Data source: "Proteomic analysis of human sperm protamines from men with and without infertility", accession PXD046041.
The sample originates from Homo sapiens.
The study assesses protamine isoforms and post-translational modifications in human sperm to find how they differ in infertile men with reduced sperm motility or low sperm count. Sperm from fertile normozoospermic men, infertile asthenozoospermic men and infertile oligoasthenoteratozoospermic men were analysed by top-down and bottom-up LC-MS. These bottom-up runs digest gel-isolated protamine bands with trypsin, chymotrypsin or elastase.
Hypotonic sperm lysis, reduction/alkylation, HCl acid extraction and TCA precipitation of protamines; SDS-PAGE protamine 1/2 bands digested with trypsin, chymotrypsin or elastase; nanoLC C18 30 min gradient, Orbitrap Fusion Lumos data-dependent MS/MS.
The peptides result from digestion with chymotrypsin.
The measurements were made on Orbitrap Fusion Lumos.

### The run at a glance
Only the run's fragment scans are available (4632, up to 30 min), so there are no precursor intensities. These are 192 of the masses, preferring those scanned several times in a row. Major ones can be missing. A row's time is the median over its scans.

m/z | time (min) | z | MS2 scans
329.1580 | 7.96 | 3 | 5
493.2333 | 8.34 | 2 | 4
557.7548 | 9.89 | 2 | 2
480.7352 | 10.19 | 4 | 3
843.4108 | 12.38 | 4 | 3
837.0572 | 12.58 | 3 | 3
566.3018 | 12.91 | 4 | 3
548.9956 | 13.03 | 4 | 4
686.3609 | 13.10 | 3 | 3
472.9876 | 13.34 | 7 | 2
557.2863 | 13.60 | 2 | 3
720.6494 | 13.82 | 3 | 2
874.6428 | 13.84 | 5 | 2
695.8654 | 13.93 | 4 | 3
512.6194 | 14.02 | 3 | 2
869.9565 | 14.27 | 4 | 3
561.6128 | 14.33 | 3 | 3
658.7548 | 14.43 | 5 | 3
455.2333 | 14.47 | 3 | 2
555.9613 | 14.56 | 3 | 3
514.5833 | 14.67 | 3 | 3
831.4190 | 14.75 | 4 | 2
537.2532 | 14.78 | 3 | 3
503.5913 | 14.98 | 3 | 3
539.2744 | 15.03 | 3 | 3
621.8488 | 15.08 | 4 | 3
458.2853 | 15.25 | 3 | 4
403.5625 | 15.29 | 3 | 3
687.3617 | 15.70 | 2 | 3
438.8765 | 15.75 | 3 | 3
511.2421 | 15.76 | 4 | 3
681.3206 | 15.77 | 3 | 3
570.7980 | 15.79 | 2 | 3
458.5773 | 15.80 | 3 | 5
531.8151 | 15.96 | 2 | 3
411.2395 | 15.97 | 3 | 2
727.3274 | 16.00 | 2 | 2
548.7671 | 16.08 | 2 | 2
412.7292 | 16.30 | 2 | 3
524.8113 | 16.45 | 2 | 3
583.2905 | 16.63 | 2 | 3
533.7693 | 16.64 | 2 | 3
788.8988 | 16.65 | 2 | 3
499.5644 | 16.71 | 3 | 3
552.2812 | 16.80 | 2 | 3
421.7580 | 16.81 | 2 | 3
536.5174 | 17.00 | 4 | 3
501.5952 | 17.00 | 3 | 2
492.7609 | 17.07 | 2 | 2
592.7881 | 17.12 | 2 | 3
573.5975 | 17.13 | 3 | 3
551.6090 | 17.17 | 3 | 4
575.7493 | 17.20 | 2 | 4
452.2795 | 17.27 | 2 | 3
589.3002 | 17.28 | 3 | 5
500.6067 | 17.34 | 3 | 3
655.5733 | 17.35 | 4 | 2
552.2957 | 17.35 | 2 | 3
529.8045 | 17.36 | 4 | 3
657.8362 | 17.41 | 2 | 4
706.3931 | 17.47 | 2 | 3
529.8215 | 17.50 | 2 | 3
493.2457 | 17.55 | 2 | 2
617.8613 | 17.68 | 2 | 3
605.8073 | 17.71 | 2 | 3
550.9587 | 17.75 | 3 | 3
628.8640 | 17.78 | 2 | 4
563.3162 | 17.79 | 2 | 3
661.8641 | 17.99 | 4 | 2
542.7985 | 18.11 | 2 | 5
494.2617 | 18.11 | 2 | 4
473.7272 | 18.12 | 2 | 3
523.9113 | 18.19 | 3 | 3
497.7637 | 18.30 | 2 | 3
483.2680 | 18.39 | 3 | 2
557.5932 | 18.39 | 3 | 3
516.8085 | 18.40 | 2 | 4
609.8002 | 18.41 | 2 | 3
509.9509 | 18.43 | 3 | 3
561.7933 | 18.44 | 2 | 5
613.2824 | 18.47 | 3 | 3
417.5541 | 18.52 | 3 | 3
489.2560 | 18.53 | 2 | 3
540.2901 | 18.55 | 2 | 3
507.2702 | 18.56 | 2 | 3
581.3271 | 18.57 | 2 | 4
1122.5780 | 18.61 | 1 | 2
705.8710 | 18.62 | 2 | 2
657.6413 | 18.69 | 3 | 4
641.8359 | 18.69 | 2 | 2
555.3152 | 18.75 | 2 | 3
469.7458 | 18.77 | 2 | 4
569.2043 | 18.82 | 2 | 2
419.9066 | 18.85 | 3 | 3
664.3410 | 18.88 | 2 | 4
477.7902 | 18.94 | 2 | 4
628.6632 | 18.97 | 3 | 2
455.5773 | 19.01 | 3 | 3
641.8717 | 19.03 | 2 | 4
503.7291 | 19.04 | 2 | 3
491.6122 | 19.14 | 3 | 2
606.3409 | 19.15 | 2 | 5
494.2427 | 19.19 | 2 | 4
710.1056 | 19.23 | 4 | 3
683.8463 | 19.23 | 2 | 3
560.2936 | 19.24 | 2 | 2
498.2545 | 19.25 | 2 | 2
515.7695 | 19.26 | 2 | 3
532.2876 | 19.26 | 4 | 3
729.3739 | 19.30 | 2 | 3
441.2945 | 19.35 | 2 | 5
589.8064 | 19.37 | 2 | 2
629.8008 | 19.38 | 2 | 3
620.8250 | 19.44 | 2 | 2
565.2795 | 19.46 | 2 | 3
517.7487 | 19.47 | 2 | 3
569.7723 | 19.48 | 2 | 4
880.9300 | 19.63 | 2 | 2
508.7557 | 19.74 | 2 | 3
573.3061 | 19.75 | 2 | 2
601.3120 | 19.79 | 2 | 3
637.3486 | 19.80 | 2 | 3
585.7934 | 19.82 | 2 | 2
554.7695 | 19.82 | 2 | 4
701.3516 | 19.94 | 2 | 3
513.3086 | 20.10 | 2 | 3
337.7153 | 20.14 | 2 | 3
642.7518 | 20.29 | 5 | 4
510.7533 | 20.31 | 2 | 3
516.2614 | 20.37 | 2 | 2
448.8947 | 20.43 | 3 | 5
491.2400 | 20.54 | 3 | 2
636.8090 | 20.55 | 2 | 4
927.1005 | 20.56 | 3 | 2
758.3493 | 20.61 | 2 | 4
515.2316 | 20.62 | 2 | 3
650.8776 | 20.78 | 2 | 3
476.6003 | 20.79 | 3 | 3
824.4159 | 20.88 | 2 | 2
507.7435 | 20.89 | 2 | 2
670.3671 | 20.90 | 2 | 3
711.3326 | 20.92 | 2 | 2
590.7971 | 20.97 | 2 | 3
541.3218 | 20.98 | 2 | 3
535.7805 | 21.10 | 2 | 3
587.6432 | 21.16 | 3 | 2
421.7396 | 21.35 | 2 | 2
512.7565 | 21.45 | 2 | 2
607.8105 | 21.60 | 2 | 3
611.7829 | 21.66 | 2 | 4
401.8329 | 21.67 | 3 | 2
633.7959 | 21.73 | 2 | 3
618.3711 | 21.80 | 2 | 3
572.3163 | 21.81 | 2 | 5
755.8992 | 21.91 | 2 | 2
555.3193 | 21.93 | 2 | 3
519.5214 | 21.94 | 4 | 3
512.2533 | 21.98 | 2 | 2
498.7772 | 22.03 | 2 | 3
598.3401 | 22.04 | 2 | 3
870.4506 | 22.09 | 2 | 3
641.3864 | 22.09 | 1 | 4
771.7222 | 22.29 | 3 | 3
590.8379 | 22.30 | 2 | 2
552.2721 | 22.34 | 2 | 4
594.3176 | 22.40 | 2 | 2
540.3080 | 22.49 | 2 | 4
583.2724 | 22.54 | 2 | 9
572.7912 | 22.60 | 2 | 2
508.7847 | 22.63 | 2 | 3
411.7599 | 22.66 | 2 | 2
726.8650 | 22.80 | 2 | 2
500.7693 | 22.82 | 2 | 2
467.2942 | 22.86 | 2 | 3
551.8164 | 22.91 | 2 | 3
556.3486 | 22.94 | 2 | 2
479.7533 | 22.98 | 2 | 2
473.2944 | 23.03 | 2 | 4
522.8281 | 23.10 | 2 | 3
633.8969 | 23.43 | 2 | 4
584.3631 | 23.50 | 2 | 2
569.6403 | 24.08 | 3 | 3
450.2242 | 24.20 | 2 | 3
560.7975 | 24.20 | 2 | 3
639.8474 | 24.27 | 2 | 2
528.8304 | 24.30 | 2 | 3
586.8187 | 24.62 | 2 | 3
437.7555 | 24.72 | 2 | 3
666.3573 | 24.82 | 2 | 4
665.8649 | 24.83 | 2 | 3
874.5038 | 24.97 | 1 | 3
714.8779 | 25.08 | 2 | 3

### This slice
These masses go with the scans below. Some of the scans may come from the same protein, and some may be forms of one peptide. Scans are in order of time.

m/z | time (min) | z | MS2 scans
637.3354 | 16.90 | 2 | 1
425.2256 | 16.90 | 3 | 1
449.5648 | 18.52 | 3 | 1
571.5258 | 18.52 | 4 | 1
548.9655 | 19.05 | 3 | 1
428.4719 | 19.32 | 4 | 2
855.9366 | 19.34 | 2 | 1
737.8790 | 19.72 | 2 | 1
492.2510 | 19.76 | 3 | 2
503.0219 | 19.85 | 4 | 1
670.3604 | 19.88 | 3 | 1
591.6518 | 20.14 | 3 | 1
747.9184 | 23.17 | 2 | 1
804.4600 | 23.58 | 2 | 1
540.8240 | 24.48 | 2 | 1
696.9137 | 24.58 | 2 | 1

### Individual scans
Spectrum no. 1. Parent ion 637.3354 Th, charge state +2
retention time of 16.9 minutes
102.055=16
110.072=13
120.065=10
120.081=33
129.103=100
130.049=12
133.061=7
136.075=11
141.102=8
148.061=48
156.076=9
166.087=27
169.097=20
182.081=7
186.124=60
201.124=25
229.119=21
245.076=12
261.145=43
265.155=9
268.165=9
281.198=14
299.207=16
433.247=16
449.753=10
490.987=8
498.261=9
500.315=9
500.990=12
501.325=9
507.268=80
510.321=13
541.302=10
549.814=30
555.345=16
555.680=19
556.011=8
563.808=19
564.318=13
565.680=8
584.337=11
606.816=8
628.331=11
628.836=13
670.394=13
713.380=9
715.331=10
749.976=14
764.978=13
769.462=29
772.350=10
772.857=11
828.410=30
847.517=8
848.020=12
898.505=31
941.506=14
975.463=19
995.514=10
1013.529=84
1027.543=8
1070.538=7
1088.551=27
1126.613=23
Peptide call: GKLGKDAVEDLE [secure]
Fragment assignments:
- 102.055: immonium E
- 130.049: y1-H2O+
- 148.061: y1+
- 169.097: b2-NH3+
- 186.124: b2+
- 201.124: VE-CO internal
- 229.119: VE internal
- 245.076: ED internal
- 261.145: y2+
- 281.198: b3-H2O+
- 299.207: b3+
- 449.753: b9++
- 498.261: b10-H2O++
- 507.268: b10++
- 563.808: b11++
- 628.331: precursor-H2O++
- 628.836: precursor-H2O++ isotope
- 670.394: b7+
- 769.462: b8+
- 898.505: b9+
- 975.463: y9+
- 995.514: b10-H2O+
- 1013.529: b10+
- 1070.538: y10-H2O+
- 1088.551: y10+
- 1126.613: b11+

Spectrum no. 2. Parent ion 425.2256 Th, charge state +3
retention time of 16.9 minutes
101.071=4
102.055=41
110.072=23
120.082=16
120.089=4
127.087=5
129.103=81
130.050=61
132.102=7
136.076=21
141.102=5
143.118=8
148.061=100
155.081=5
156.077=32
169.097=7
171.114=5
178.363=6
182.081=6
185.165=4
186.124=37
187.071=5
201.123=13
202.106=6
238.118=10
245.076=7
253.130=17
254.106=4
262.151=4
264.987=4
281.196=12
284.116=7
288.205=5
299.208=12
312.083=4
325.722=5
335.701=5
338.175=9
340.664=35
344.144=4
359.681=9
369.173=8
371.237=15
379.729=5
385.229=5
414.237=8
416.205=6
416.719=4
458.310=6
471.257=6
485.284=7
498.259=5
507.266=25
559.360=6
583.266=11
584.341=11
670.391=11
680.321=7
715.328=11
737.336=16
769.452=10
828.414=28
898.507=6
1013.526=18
The same neutral mass as scan 1, in a different charge state and at about the same time. Recurring here: scan 1's b2+, b3+, b7+, b8+, b9+, b10+, b10++ and y1+.
Peptide call: GKLGKDAVEDLE [secure]
Fragment assignments:
- 102.055: immonium E
- 130.050: y1-H2O+
- 141.102: b3-H2O++
- 148.061: y1+
- 169.097: b2-NH3+
- 186.124: b2+
- 281.196: b3-H2O+
- 299.208: b3+
- 335.701: b7++
- 344.144: VED internal
- 385.229: b8++
- 414.237: LGKD internal
- 498.259: b10-H2O++
- 507.266: b10++
- 670.391: b7+
- 769.452: b8+
- 898.507: b9+
- 1013.526: b10+

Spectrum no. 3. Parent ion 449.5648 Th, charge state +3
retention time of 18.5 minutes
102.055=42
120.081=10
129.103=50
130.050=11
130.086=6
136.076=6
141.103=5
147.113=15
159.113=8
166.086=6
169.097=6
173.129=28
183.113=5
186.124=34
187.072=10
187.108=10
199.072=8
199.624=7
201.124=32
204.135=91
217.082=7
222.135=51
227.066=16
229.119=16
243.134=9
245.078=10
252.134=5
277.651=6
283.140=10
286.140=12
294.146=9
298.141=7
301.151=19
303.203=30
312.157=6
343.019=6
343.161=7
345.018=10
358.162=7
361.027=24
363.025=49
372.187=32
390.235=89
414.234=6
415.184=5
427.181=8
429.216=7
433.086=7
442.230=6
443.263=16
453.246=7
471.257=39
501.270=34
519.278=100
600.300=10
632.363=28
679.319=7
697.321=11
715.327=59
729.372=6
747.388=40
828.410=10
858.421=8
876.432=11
Peptide call: GKDAVEDLESVGK [secure]
Fragment assignments:
- 102.055: immonium E
- 129.103: y1-H2O+
- 130.086: y1-NH3+
- 147.113: y1+
- 169.097: b2-NH3+
- 186.124: b2+
- 187.072: DA internal
- 187.108: y2-NH3+
- 199.072: ES-H2O internal
- 201.124: VE-CO internal
- 204.135: y2+
- 217.082: ES internal
- 227.066: ED-H2O internal
- 229.119: VE internal
- 243.134: LE internal
- 245.078: ED internal
- 283.140: b3-H2O+
- 286.140: DAV internal
- 301.151: b3+
- 303.203: y3+
- 358.162: EDL internal
- 372.187: b4+
- 390.235: y4+
- 414.234: KDAV internal
- 415.184: DAVE internal
- 443.263: a5+
- 453.246: b5-H2O+
- 471.257: b5+
- 501.270: y5-H2O+
- 519.278: y5+
- 600.300: b6+
- 632.363: y6+
- 697.321: b7-H2O+
- 715.327: b7+
- 729.372: y7-H2O+
- 747.388: y7+
- 828.410: b8+
- 858.421: y8-H2O+
- 876.432: y8+

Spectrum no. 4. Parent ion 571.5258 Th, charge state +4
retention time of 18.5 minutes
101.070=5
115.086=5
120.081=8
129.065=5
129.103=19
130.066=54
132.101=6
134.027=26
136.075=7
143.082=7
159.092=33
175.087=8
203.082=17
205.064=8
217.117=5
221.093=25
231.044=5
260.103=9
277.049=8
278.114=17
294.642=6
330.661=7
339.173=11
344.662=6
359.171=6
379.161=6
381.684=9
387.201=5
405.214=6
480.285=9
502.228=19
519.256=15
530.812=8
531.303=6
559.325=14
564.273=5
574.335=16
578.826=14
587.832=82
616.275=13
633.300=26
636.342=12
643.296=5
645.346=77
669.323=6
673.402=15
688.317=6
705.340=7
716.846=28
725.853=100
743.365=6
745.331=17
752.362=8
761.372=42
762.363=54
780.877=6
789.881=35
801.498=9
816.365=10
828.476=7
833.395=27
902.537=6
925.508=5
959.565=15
Peptide call: KFENWGAC(cam)DGGTGTKVRQGTL picked at isotope +1 [probable]
Fragment assignments:
- 101.070: immonium Q
- 120.081: immonium F
- 129.065: GA internal
- 132.101: y1+
- 159.092: immonium W
- 344.662: b5-NH3++
- 381.684: b6++
- 387.201: b3-H2O+
- 405.214: b3+
- 480.285: y9++
- 502.228: b4-NH3+
- 519.256: b4+
- 530.812: y10++
- 559.325: y11++
- 574.335: y5+
- 578.826: y12-H2O++
- 587.832: y12++
- 636.342: y13-H2O++
- 645.346: y13++
- 673.402: y6+
- 688.317: b5-NH3+
- 705.340: b5+
- 716.846: y14-NH3++
- 745.331: b6-NH3+
- 752.362: y15-NH3++
- 761.372: precursor+++
- 762.363: b6+
- 780.877: y16-NH3++
- 801.498: y7+
- 816.365: b7-NH3+
- 833.395: b7+
- 902.537: y8+
- 959.565: y9+

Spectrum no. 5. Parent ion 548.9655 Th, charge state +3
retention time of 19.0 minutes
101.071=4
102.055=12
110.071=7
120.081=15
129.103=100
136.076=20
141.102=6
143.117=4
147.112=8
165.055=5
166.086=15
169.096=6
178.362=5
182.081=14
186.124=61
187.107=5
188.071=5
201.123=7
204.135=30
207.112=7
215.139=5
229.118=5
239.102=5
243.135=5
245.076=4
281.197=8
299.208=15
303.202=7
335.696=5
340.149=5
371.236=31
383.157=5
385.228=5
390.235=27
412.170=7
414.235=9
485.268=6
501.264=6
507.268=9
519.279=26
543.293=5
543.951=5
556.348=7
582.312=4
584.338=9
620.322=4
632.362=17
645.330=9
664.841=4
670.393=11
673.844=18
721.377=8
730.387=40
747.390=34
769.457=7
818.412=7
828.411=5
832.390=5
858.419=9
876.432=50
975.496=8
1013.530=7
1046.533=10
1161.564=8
Relative to scan 3, this peptide measures about 298.20 Da heavier. Shared peaks include that scan's y1+, y2+, y3+, y4+, y5+, y6+, y7+ and y8+. Moved by the same mass: scan 3's b4+ to 670.393 (b7+ here), b5+ to 769.457 (b8+ here), b7+ to 1013.530 (b10+ here).
Peptide call: GKLGKDAVEDLESVGK [secure]
Fragment assignments:
- 102.055: immonium E
- 129.103: y1-H2O+
- 141.102: b3-H2O++
- 147.112: y1+
- 169.096: b2-NH3+
- 186.124: b2+
- 187.107: y2-NH3+
- 201.123: VE-CO internal
- 204.135: y2+
- 215.139: LE-CO internal
- 229.118: VE internal
- 243.135: LE internal
- 245.076: ED internal
- 281.197: b3-H2O+
- 299.208: b3+
- 303.202: y3+
- 335.696: b7++
- 385.228: b8++
- 390.235: y4+
- 414.235: LGKD internal
- 501.264: y5-H2O+
- 507.268: b10++
- 519.279: y5+
- 543.293: precursor-NH3+++
- 632.362: y6+
- 645.330: y12++
- 664.841: y13-H2O++
- 670.393: b7+
- 673.844: y13++
- 721.377: b14++
- 730.387: y14++
- 747.390: y7+
- 769.457: b8+
- 858.419: y8-H2O+
- 876.432: y8+
- 975.496: y9+
- 1013.530: b10+
- 1046.533: y10+
- 1161.564: y11+

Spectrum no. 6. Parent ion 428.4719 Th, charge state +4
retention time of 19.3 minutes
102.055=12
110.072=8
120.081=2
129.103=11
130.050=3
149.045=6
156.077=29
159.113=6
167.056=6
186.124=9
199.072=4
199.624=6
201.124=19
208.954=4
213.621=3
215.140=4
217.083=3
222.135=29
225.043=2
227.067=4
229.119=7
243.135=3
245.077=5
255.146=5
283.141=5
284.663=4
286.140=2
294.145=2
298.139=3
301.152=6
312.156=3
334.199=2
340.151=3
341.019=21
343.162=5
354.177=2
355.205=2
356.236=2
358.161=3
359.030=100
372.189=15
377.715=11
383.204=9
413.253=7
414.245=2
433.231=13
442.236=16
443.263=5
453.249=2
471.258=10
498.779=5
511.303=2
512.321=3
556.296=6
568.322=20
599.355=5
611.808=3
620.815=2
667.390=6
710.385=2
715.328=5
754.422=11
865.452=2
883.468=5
Relative to scan 3, this peptide measures about 364.19 Da heavier. The peaks in common include scan 3's b2+, b3+, b4+, b5+ and b7+. Shifted by that mass: scan 3's y1+ to 511.303 (y5+ here), y2+ to 568.322 (y6+ here), y3+ to 667.390 (y7+ here), y4+ to 754.422 (y8+ here), y5+ to 883.468 (y9+ here).
Peptide call: GKDAVEDLESVGKGAVH [secure]
Fragment assignments:
- 102.055: immonium E
- 110.072: immonium H
- 156.077: y1+
- 186.124: b2+
- 199.072: ES-H2O internal
- 201.124: VE-CO internal
- 215.140: LE-CO internal
- 217.083: ES internal
- 227.067: ED-H2O internal
- 229.119: VE internal
- 243.135: LE internal
- 245.077: ED internal
- 255.146: y2+
- 283.141: b3-H2O+
- 284.663: y6++
- 286.140: DAV internal
- 301.152: b3+
- 334.199: y7++
- 340.151: EDL-H2O internal
- 354.177: b4-H2O+
- 358.161: EDL internal
- 372.189: b4+
- 377.715: y8++
- 383.204: y4+
- 433.231: y9-H2O++
- 442.236: y9++
- 443.263: a5+
- 453.249: b5-H2O+
- 471.258: b5+
- 498.779: y10++
- 511.303: y5+
- 556.296: y11++
- 568.322: y6+
- 611.808: y12-H2O++
- 620.815: y12++
- 667.390: y7+
- 715.328: b7+
- 754.422: y8+
- 865.452: y9-H2O+
- 883.468: y9+

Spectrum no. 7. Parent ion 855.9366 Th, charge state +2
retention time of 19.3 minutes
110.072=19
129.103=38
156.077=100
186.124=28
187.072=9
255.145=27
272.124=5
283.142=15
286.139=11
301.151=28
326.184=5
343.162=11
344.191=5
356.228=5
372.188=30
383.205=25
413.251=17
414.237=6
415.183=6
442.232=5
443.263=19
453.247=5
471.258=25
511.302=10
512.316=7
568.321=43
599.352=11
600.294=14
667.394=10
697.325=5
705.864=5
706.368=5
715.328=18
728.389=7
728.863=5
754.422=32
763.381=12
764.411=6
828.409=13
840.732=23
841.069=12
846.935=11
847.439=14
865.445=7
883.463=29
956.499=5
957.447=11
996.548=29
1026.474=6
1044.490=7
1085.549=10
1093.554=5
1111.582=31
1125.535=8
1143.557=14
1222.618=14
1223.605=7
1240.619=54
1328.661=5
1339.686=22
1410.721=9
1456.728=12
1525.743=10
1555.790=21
Same neutral mass as scan 6, in a different charge state and at about the same time. The peaks in common include scan 6's y2+, y4+, y5+, y6+, y7+, y8+, y9+ and y9++.
Peptide call: GKDAVEDLESVGKGAVH [secure]
Fragment assignments:
- 110.072: immonium H
- 156.077: y1+
- 186.124: b2+
- 187.072: DA internal
- 255.145: y2+
- 283.142: b3-H2O+
- 286.139: DAV internal
- 301.151: b3+
- 326.184: y3+
- 344.191: a4+
- 356.228: KGAV internal
- 372.188: b4+
- 383.205: y4+
- 414.237: KDAV internal
- 415.183: DAVE internal
- 442.232: y9++
- 443.263: a5+
- 453.247: b5-H2O+
- 471.258: b5+
- 511.302: y5+
- 568.321: y6+
- 600.294: b6+
- 667.394: y7+
- 697.325: b7-H2O+
- 705.864: y14++
- 706.368: y14++ isotope
- 715.328: b7+
- 728.863: b15++
- 754.422: y8+
- 763.381: y15++
- 828.409: b8+
- 846.935: precursor-H2O++
- 847.439: precursor-H2O++ isotope
- 865.445: y9-H2O+
- 883.463: y9+
- 957.447: b9+
- 996.548: y10+
- 1026.474: b10-H2O+
- 1044.490: b10+
- 1093.554: y11-H2O+
- 1111.582: y11+
- 1125.535: b11-H2O+
- 1143.557: b11+
- 1222.618: y12-H2O+
- 1223.605: y12-NH3+
- 1240.619: y12+
- 1328.661: b13+
- 1339.686: y13+
- 1410.721: y14+
- 1456.728: b15+
- 1525.743: y15+
- 1555.790: b16+

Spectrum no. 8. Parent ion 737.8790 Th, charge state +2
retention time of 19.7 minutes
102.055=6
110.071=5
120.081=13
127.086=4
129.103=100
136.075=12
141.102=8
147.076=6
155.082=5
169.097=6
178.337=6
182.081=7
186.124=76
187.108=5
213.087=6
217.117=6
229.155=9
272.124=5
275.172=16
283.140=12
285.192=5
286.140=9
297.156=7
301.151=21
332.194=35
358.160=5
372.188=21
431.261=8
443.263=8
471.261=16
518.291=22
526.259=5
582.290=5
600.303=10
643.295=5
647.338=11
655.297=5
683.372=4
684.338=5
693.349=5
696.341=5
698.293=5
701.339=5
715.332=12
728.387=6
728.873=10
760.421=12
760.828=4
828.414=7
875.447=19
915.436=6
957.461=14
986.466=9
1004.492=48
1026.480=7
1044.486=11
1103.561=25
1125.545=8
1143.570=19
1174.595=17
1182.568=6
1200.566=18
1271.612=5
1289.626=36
Compared with scan 3, this peptide measures about 128.07 Da heavier. Shared peaks include scan 3's b2+, b3+, b4+, b5+, b6+, b7+ and b8+. Moved by the same mass: scan 3's y5+ to 647.338 (y7+ here), y6+ to 760.421 (y8+ here), y7+ to 875.447 (y9+ here), y8+ to 1004.492 (y10+ here).
Peptide call: GKDAVEDLESVGKGA [probable]
Fragment assignments:
- 102.055: immonium E
- 147.076: y2+
- 169.097: b2-NH3+
- 186.124: b2+
- 187.108: SV internal
- 275.172: y3+
- 283.140: b3-H2O+
- 285.192: VGK internal
- 286.140: DAV internal
- 301.151: b3+
- 332.194: y4+
- 358.160: EDL internal
- 372.188: b4+
- 431.261: y5+
- 443.263: a5+
- 471.261: b5+
- 518.291: y6+
- 582.290: b6-H2O+
- 600.303: b6+
- 647.338: y7+
- 684.338: b14-H2O++
- 693.349: b14++
- 698.293: b7-NH3+
- 715.332: b7+
- 728.873: precursor-H2O++
- 760.421: y8+
- 828.414: b8+
- 875.447: y9+
- 957.461: b9+
- 986.466: y10-H2O+
- 1004.492: y10+
- 1026.480: b10-H2O+
- 1044.486: b10+
- 1103.561: y11+
- 1125.545: b11-H2O+
- 1143.570: b11+
- 1174.595: y12+
- 1182.568: b12-H2O+
- 1200.566: b12+
- 1271.612: y13-H2O+
- 1289.626: y13+

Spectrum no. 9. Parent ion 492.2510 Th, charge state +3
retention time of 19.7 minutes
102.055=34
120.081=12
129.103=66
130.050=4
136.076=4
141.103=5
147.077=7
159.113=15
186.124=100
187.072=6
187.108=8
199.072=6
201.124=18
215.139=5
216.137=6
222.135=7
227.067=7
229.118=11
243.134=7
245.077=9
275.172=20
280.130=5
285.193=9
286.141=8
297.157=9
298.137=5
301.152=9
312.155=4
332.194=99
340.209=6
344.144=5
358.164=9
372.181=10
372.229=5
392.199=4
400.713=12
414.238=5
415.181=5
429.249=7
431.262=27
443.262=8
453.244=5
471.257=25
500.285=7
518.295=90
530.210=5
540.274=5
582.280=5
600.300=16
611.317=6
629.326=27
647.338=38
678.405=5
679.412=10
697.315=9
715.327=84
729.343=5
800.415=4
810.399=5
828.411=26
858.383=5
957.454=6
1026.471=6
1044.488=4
The same neutral mass as scan 8, in a different charge state and at about the same time. Shared peaks include scan 8's b9+, b10+, y2+, y3+, y4+, y5+, y6+ and y7+.
Peptide call: GKDAVEDLESVGKGA [secure]
Fragment assignments:
- 102.055: immonium E
- 147.077: y2+
- 159.113: SV-CO internal
- 186.124: b2+
- 187.072: DA internal
- 187.108: SV internal
- 201.124: VE-CO internal
- 215.139: LE-CO internal
- 216.137: y5++
- 227.067: ED-H2O internal
- 229.118: VE internal
- 243.134: LE internal
- 245.077: ED internal
- 275.172: y3+
- 285.193: VGK internal
- 286.141: DAV internal
- 301.152: b3+
- 332.194: y4+
- 344.144: VED internal
- 358.164: b7++
- 414.238: y5-NH3+
- 415.181: DAVE internal
- 431.262: y5+
- 443.262: a5+
- 453.244: b5-H2O+
- 471.257: b5+
- 500.285: y6-H2O+
- 518.295: y6+
- 600.300: b6+
- 629.326: y7-H2O+
- 647.338: y7+
- 697.315: b7-H2O+
- 715.327: b7+
- 800.415: a8+
- 810.399: b8-H2O+
- 828.411: b8+
- 957.454: b9+
- 1026.471: b10-H2O+
- 1044.488: b10+

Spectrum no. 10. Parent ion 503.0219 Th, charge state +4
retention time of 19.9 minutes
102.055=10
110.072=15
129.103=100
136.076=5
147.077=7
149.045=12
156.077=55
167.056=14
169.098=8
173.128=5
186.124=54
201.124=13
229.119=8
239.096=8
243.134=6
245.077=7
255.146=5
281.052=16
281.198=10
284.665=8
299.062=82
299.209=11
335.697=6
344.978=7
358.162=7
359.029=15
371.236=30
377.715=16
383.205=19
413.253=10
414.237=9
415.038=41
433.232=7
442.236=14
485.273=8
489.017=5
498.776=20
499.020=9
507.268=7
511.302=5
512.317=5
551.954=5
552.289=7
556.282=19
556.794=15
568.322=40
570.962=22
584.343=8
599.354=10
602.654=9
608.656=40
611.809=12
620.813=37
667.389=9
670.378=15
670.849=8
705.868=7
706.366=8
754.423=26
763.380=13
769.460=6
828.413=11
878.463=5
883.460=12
Relative to scan 7, this peptide measures about 298.20 Da heavier. The peaks in common include scan 7's y5+, y6+, y7+, y8+, y9+, y9++, y14++ and y15++. Shifted by that mass: that scan's b3+ to 599.354 (b6+ here), b5+ to 769.460 (b8+ here).
Peptide call: GKLGKDAVEDLESVGKGAVH [secure]
Fragment assignments:
- 102.055: immonium E
- 110.072: immonium H
- 156.077: y1+
- 169.098: b2-NH3+
- 186.124: b2+
- 201.124: VE-CO internal
- 229.119: VE internal
- 243.134: LE internal
- 245.077: ED internal
- 255.146: y2+
- 281.198: b3-H2O+
- 284.665: y6++
- 299.209: b3+
- 335.697: b7++
- 358.162: EDL internal
- 377.715: y8++
- 383.205: y4+
- 414.237: LGKD internal
- 433.232: y9-H2O++
- 442.236: y9++
- 498.776: y10++
- 507.268: b10++
- 511.302: y5+
- 551.954: y16+++
- 552.289: y16+++ isotope
- 568.322: y6+
- 570.962: y17+++
- 599.354: b6+
- 608.656: y18+++
- 611.809: y12-H2O++
- 620.813: y12++
- 667.389: y7+
- 705.868: y14++
- 706.366: y14++ isotope
- 754.423: y8+
- 763.380: y15++
- 769.460: b8+
- 883.460: y9+

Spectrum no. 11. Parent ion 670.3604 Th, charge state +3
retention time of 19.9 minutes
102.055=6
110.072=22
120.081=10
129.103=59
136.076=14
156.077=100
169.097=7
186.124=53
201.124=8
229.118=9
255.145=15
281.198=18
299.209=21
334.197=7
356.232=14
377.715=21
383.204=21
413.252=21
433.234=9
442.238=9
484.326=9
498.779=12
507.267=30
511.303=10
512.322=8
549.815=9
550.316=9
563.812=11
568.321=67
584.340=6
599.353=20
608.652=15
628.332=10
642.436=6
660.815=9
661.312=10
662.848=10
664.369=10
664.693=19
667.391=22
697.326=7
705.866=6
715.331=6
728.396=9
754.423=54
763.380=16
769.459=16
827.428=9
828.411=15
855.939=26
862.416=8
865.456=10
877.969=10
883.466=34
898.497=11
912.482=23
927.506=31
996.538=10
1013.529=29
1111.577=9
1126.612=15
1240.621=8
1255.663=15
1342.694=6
Same neutral mass as scan 10, at another charge and at about the same time. The peaks in common include scan 10's y8+, y8++, y9+, y9++, y10++, y14++, y15++ and y18+++.
Peptide call: GKLGKDAVEDLESVGKGAVH [secure]
Fragment assignments:
- 102.055: immonium E
- 110.072: immonium H
- 156.077: y1+
- 169.097: b2-NH3+
- 186.124: b2+
- 201.124: VE-CO internal
- 229.118: VE internal
- 255.145: y2+
- 281.198: b3-H2O+
- 299.209: b3+
- 334.197: y7++
- 356.232: b4+
- 377.715: y8++
- 383.204: y4+
- 433.234: y9-H2O++
- 442.238: y9++
- 484.326: b5+
- 498.779: y10++
- 507.267: b10++
- 511.303: y5+
- 563.812: b11++
- 568.321: y6+
- 599.353: b6+
- 608.652: y18+++
- 628.332: b12++
- 662.848: b13-H2O++
- 664.693: precursor-NH3+++
- 667.391: y7+
- 705.866: y14++
- 754.423: y8+
- 763.380: y15++
- 769.459: b8+
- 827.428: y16++
- 855.939: y17++
- 865.456: y9-H2O+
- 877.969: b18++
- 883.466: y9+
- 898.497: b9+
- 912.482: y18++
- 927.506: b19++
- 1013.529: b10+
- 1111.577: y11+
- 1126.612: b11+
- 1240.621: y12+
- 1255.663: b12+
- 1342.694: b13+

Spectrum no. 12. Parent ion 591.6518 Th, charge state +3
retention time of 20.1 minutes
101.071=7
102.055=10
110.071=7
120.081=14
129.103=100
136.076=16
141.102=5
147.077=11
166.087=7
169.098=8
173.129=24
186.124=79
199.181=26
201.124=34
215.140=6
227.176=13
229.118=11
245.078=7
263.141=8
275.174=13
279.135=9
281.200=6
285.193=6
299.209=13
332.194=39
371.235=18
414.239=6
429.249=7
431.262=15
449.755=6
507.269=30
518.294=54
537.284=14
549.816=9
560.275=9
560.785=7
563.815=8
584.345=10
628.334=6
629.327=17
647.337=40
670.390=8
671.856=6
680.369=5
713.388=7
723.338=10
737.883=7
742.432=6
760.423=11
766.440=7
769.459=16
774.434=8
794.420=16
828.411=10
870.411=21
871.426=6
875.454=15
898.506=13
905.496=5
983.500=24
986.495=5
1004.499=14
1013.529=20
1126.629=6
Compared with scan 5, this peptide measures about 128.06 Da heavier. The peaks in common include scan 5's b2+, b3+, b7+, b8+, b10+ and b10++. Moved by the same mass: that scan's y1+ to 275.174 (y3+ here), y2+ to 332.194 (y4+ here), y3+ to 431.262 (y5+ here), y4+ to 518.294 (y6+ here), y5+ to 647.337 (y7+ here).
Peptide call: GKLGKDAVEDLESVGKGA [secure]
Fragment assignments:
- 102.055: immonium E
- 141.102: b3-H2O++
- 147.077: y2+
- 169.098: b2-NH3+
- 186.124: b2+
- 201.124: VE-CO internal
- 229.118: VE internal
- 245.078: ED internal
- 275.174: y3+
- 281.200: b3-H2O+
- 285.193: VGK internal
- 299.209: b3+
- 332.194: y4+
- 414.239: y5-NH3+
- 431.262: y5+
- 449.755: b9++
- 507.269: b10++
- 518.294: y6+
- 563.815: b11++
- 628.334: b12++
- 629.327: y7-H2O+
- 647.337: y7+
- 670.390: b7+
- 671.856: b13++
- 737.883: y15++
- 760.423: y8+
- 769.459: b8+
- 794.420: y16++
- 875.454: y9+
- 898.506: b9+
- 986.495: y10-H2O+
- 1004.499: y10+
- 1013.529: b10+
- 1126.629: b11+

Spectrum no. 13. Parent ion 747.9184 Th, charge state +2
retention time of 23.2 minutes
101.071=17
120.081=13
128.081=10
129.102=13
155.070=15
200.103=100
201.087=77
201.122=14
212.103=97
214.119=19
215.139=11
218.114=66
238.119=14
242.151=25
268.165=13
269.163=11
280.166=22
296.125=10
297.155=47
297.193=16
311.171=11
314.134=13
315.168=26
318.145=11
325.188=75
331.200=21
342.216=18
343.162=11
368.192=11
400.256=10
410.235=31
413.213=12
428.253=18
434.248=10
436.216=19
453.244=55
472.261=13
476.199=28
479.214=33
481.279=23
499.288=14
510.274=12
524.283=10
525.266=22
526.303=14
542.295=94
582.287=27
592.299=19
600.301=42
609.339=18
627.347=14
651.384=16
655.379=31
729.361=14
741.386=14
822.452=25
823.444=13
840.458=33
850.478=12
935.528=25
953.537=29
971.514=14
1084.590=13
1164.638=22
Peptide call: GGVTIAQGGVLPNIQA [secure]
Fragment assignments:
- 101.071: immonium Q
- 200.103: y2-H2O+
- 201.087: y2-NH3+
- 201.122: VT internal
- 212.103: PN internal
- 214.119: b3+
- 215.139: TI internal
- 218.114: y2+
- 242.151: IQ internal
- 297.155: b4-H2O+
- 315.168: b4+
- 325.188: LPN internal
- 331.200: y3+
- 400.256: a5+
- 428.253: b5+
- 453.244: PNIQ internal
- 481.279: b6-H2O+
- 499.288: b6+
- 525.266: y5-NH3+
- 542.295: y5+
- 609.339: b7-H2O+
- 627.347: b7+
- 655.379: y6+
- 741.386: b9+
- 822.452: b10-H2O+
- 840.458: b10+
- 935.528: b11-H2O+
- 953.537: b11+
- 1164.638: b13+

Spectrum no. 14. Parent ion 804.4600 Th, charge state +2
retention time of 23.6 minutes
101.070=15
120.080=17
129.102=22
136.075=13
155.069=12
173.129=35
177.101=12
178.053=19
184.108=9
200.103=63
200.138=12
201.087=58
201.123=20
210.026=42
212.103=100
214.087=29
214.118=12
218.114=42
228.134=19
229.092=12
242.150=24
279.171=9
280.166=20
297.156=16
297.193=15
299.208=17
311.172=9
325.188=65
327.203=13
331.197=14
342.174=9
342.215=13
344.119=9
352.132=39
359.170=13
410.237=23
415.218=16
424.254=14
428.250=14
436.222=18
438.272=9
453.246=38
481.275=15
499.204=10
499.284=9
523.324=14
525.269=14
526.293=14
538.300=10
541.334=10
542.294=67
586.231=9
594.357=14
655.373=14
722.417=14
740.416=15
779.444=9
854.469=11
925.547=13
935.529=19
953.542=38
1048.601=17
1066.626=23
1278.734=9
Compared with scan 13, the neutral mass is about 113.08 Da heavier. The peaks in common include scan 13's y2+, y3+, y5+ and y6+. Shifted by that mass: scan 13's b3+ to 327.203 (b4+ here), b4+ to 428.250 (b5+ here), b5+ to 541.334 (b6+ here), b9+ to 854.469 (b10+ here), b10+ to 953.542 (b11+ here).
Peptide call: LGGVTIAQGGVLPNIQA [secure]
Fragment assignments:
- 101.070: immonium Q
- 200.103: y2-H2O+
- 200.138: a3+
- 201.087: y2-NH3+
- 214.118: GGV internal
- 218.114: y2+
- 228.134: b3+
- 299.208: a4+
- 325.188: LPN internal
- 327.203: b4+
- 331.197: y3+
- 342.174: QGGV internal
- 410.237: b5-H2O+
- 424.254: VLPN internal
- 428.250: b5+
- 438.272: LPNI internal
- 453.246: PNIQ internal
- 523.324: b6-H2O+
- 525.269: y5-NH3+
- 541.334: b6+
- 542.294: y5+
- 594.357: b7-H2O+
- 655.373: y6+
- 722.417: b8-H2O+
- 779.444: b9-H2O+
- 854.469: b10+
- 925.547: a11+
- 935.529: b11-H2O+
- 953.542: b11+
- 1066.626: b12+

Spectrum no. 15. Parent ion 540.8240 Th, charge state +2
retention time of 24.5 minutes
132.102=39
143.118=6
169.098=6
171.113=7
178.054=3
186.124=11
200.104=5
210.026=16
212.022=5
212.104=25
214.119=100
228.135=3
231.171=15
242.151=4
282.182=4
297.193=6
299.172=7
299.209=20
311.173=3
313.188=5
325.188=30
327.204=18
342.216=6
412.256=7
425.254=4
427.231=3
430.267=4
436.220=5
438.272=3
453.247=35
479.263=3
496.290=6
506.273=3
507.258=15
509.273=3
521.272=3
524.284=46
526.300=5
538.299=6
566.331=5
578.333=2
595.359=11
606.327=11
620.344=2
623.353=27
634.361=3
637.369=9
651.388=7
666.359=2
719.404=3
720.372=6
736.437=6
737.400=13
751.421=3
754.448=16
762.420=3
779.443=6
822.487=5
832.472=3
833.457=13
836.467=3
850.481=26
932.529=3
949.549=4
Peptide call: GGVLPNIQAVL [secure]
Fragment assignments:
- 132.102: y1+
- 143.118: AV-CO internal
- 171.113: AV internal
- 186.124: a3+
- 200.104: QA internal
- 212.104: PN internal
- 214.119: b3+
- 228.135: NI internal
- 231.171: y2+
- 242.151: IQ internal
- 299.172: QAV internal
- 299.209: a4+
- 313.188: IQA internal
- 325.188: LPN internal
- 327.204: b4+
- 412.256: y4-H2O+
- 427.231: NIQA internal
- 430.267: y4+
- 438.272: LPNI internal
- 453.247: PNIQ internal
- 521.272: b6-NH3+
- 524.284: PNIQA internal
- 538.299: b6+
- 623.353: PNIQAV internal
- 634.361: b7-NH3+
- 651.388: b7+
- 754.448: y7+
- 762.420: b8-NH3+
- 779.443: b8+
- 822.487: a9+
- 832.472: b9-H2O+
- 833.457: b9-NH3+
- 850.481: b9+
- 932.529: b10-NH3+
- 949.549: b10+

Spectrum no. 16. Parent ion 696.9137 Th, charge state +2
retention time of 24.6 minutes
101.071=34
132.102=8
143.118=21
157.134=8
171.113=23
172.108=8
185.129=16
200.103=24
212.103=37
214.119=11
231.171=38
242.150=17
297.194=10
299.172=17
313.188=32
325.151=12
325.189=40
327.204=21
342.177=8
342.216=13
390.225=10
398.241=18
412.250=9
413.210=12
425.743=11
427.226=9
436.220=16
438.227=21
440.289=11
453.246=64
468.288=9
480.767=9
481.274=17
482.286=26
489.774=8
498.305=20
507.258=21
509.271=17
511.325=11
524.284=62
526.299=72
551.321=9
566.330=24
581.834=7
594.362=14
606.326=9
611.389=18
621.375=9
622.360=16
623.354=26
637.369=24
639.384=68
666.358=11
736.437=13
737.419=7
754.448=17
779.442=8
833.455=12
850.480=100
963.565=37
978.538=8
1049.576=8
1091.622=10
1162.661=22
Against scan 15, this peptide measures about 312.18 Da heavier. Recurring here: scan 15's y1+, y2+ and y7+. Moved by the same mass: scan 15's b3+ to 526.299 (b6+ here), b4+ to 639.384 (b7+ here), b6+ to 850.480 (b9+ here), b7+ to 963.565 (b10+ here), b8+ to 1091.622 (b11+ here).
Peptide call: IAQGGVLPNIQAVL [secure]
Fragment assignments:
- 101.071: immonium Q
- 132.102: y1+
- 157.134: a2+
- 185.129: b2+
- 214.119: GGV internal
- 231.171: y2+
- 299.172: QAV internal
- 313.188: b3+
- 325.189: LPN internal
- 327.204: GGVL internal
- 342.177: QGGV internal
- 453.246: PNIQ internal
- 498.305: a6+
- 509.271: b6-NH3+
- 524.284: PNIQA internal
- 526.299: b6+
- 611.389: a7+
- 621.375: b7-H2O+
- 622.360: b7-NH3+
- 623.354: PNIQAV internal
- 639.384: b7+
- 736.437: b8+
- 737.419: y7-NH3+
- 754.448: y7+
- 833.455: b9-NH3+
- 850.480: b9+
- 963.565: b10+
- 1091.622: b11+
- 1162.661: b12+

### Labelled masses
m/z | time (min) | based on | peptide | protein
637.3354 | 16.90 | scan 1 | GKLGKDAVEDLE | DCD, a contaminant
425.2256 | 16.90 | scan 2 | GKLGKDAVEDLE | DCD, a contaminant
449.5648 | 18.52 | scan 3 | GKDAVEDLESVGK | DCD, a contaminant
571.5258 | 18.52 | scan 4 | KFENWGAC(cam)DGGTGTKVRQGTL picked at isotope +1 | MDK
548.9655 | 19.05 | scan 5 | GKLGKDAVEDLESVGK | DCD, a contaminant
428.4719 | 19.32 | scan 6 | GKDAVEDLESVGKGAVH | DCD, a contaminant
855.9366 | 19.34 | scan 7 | GKDAVEDLESVGKGAVH | DCD, a contaminant
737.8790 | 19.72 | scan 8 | GKDAVEDLESVGKGA | DCD, a contaminant
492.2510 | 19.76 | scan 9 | GKDAVEDLESVGKGA | DCD, a contaminant
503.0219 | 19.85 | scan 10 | GKLGKDAVEDLESVGKGAVH | DCD, a contaminant
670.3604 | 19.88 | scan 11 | GKLGKDAVEDLESVGKGAVH | DCD, a contaminant
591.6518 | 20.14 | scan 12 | GKLGKDAVEDLESVGKGA | DCD, a contaminant
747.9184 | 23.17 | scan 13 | GGVTIAQGGVLPNIQA | H2AC1 (or a close relative)
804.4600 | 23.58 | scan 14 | LGGVTIAQGGVLPNIQA | H2AC1 (or a close relative)
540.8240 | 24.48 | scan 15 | GGVLPNIQAVL | H2AC1 (or a close relative)
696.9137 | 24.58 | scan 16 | IAQGGVLPNIQAVL | H2AC1 (or a close relative)

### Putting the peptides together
- Scans 1, 2, 3, 5, 6, 7, 8, 9, 10, 11 and 12: 7 peptides of Dermcidin (DCD, P81605), a common contaminant. These scans cover residues 81-100 of its 110 residues.
- Scans 13, 14, 15 and 16: 4 peptides of Histone H2A type 1-A (H2AC1, Q96QV6). These scans cover residues 98-116 of its 131 residues. Each could also come from a close relative.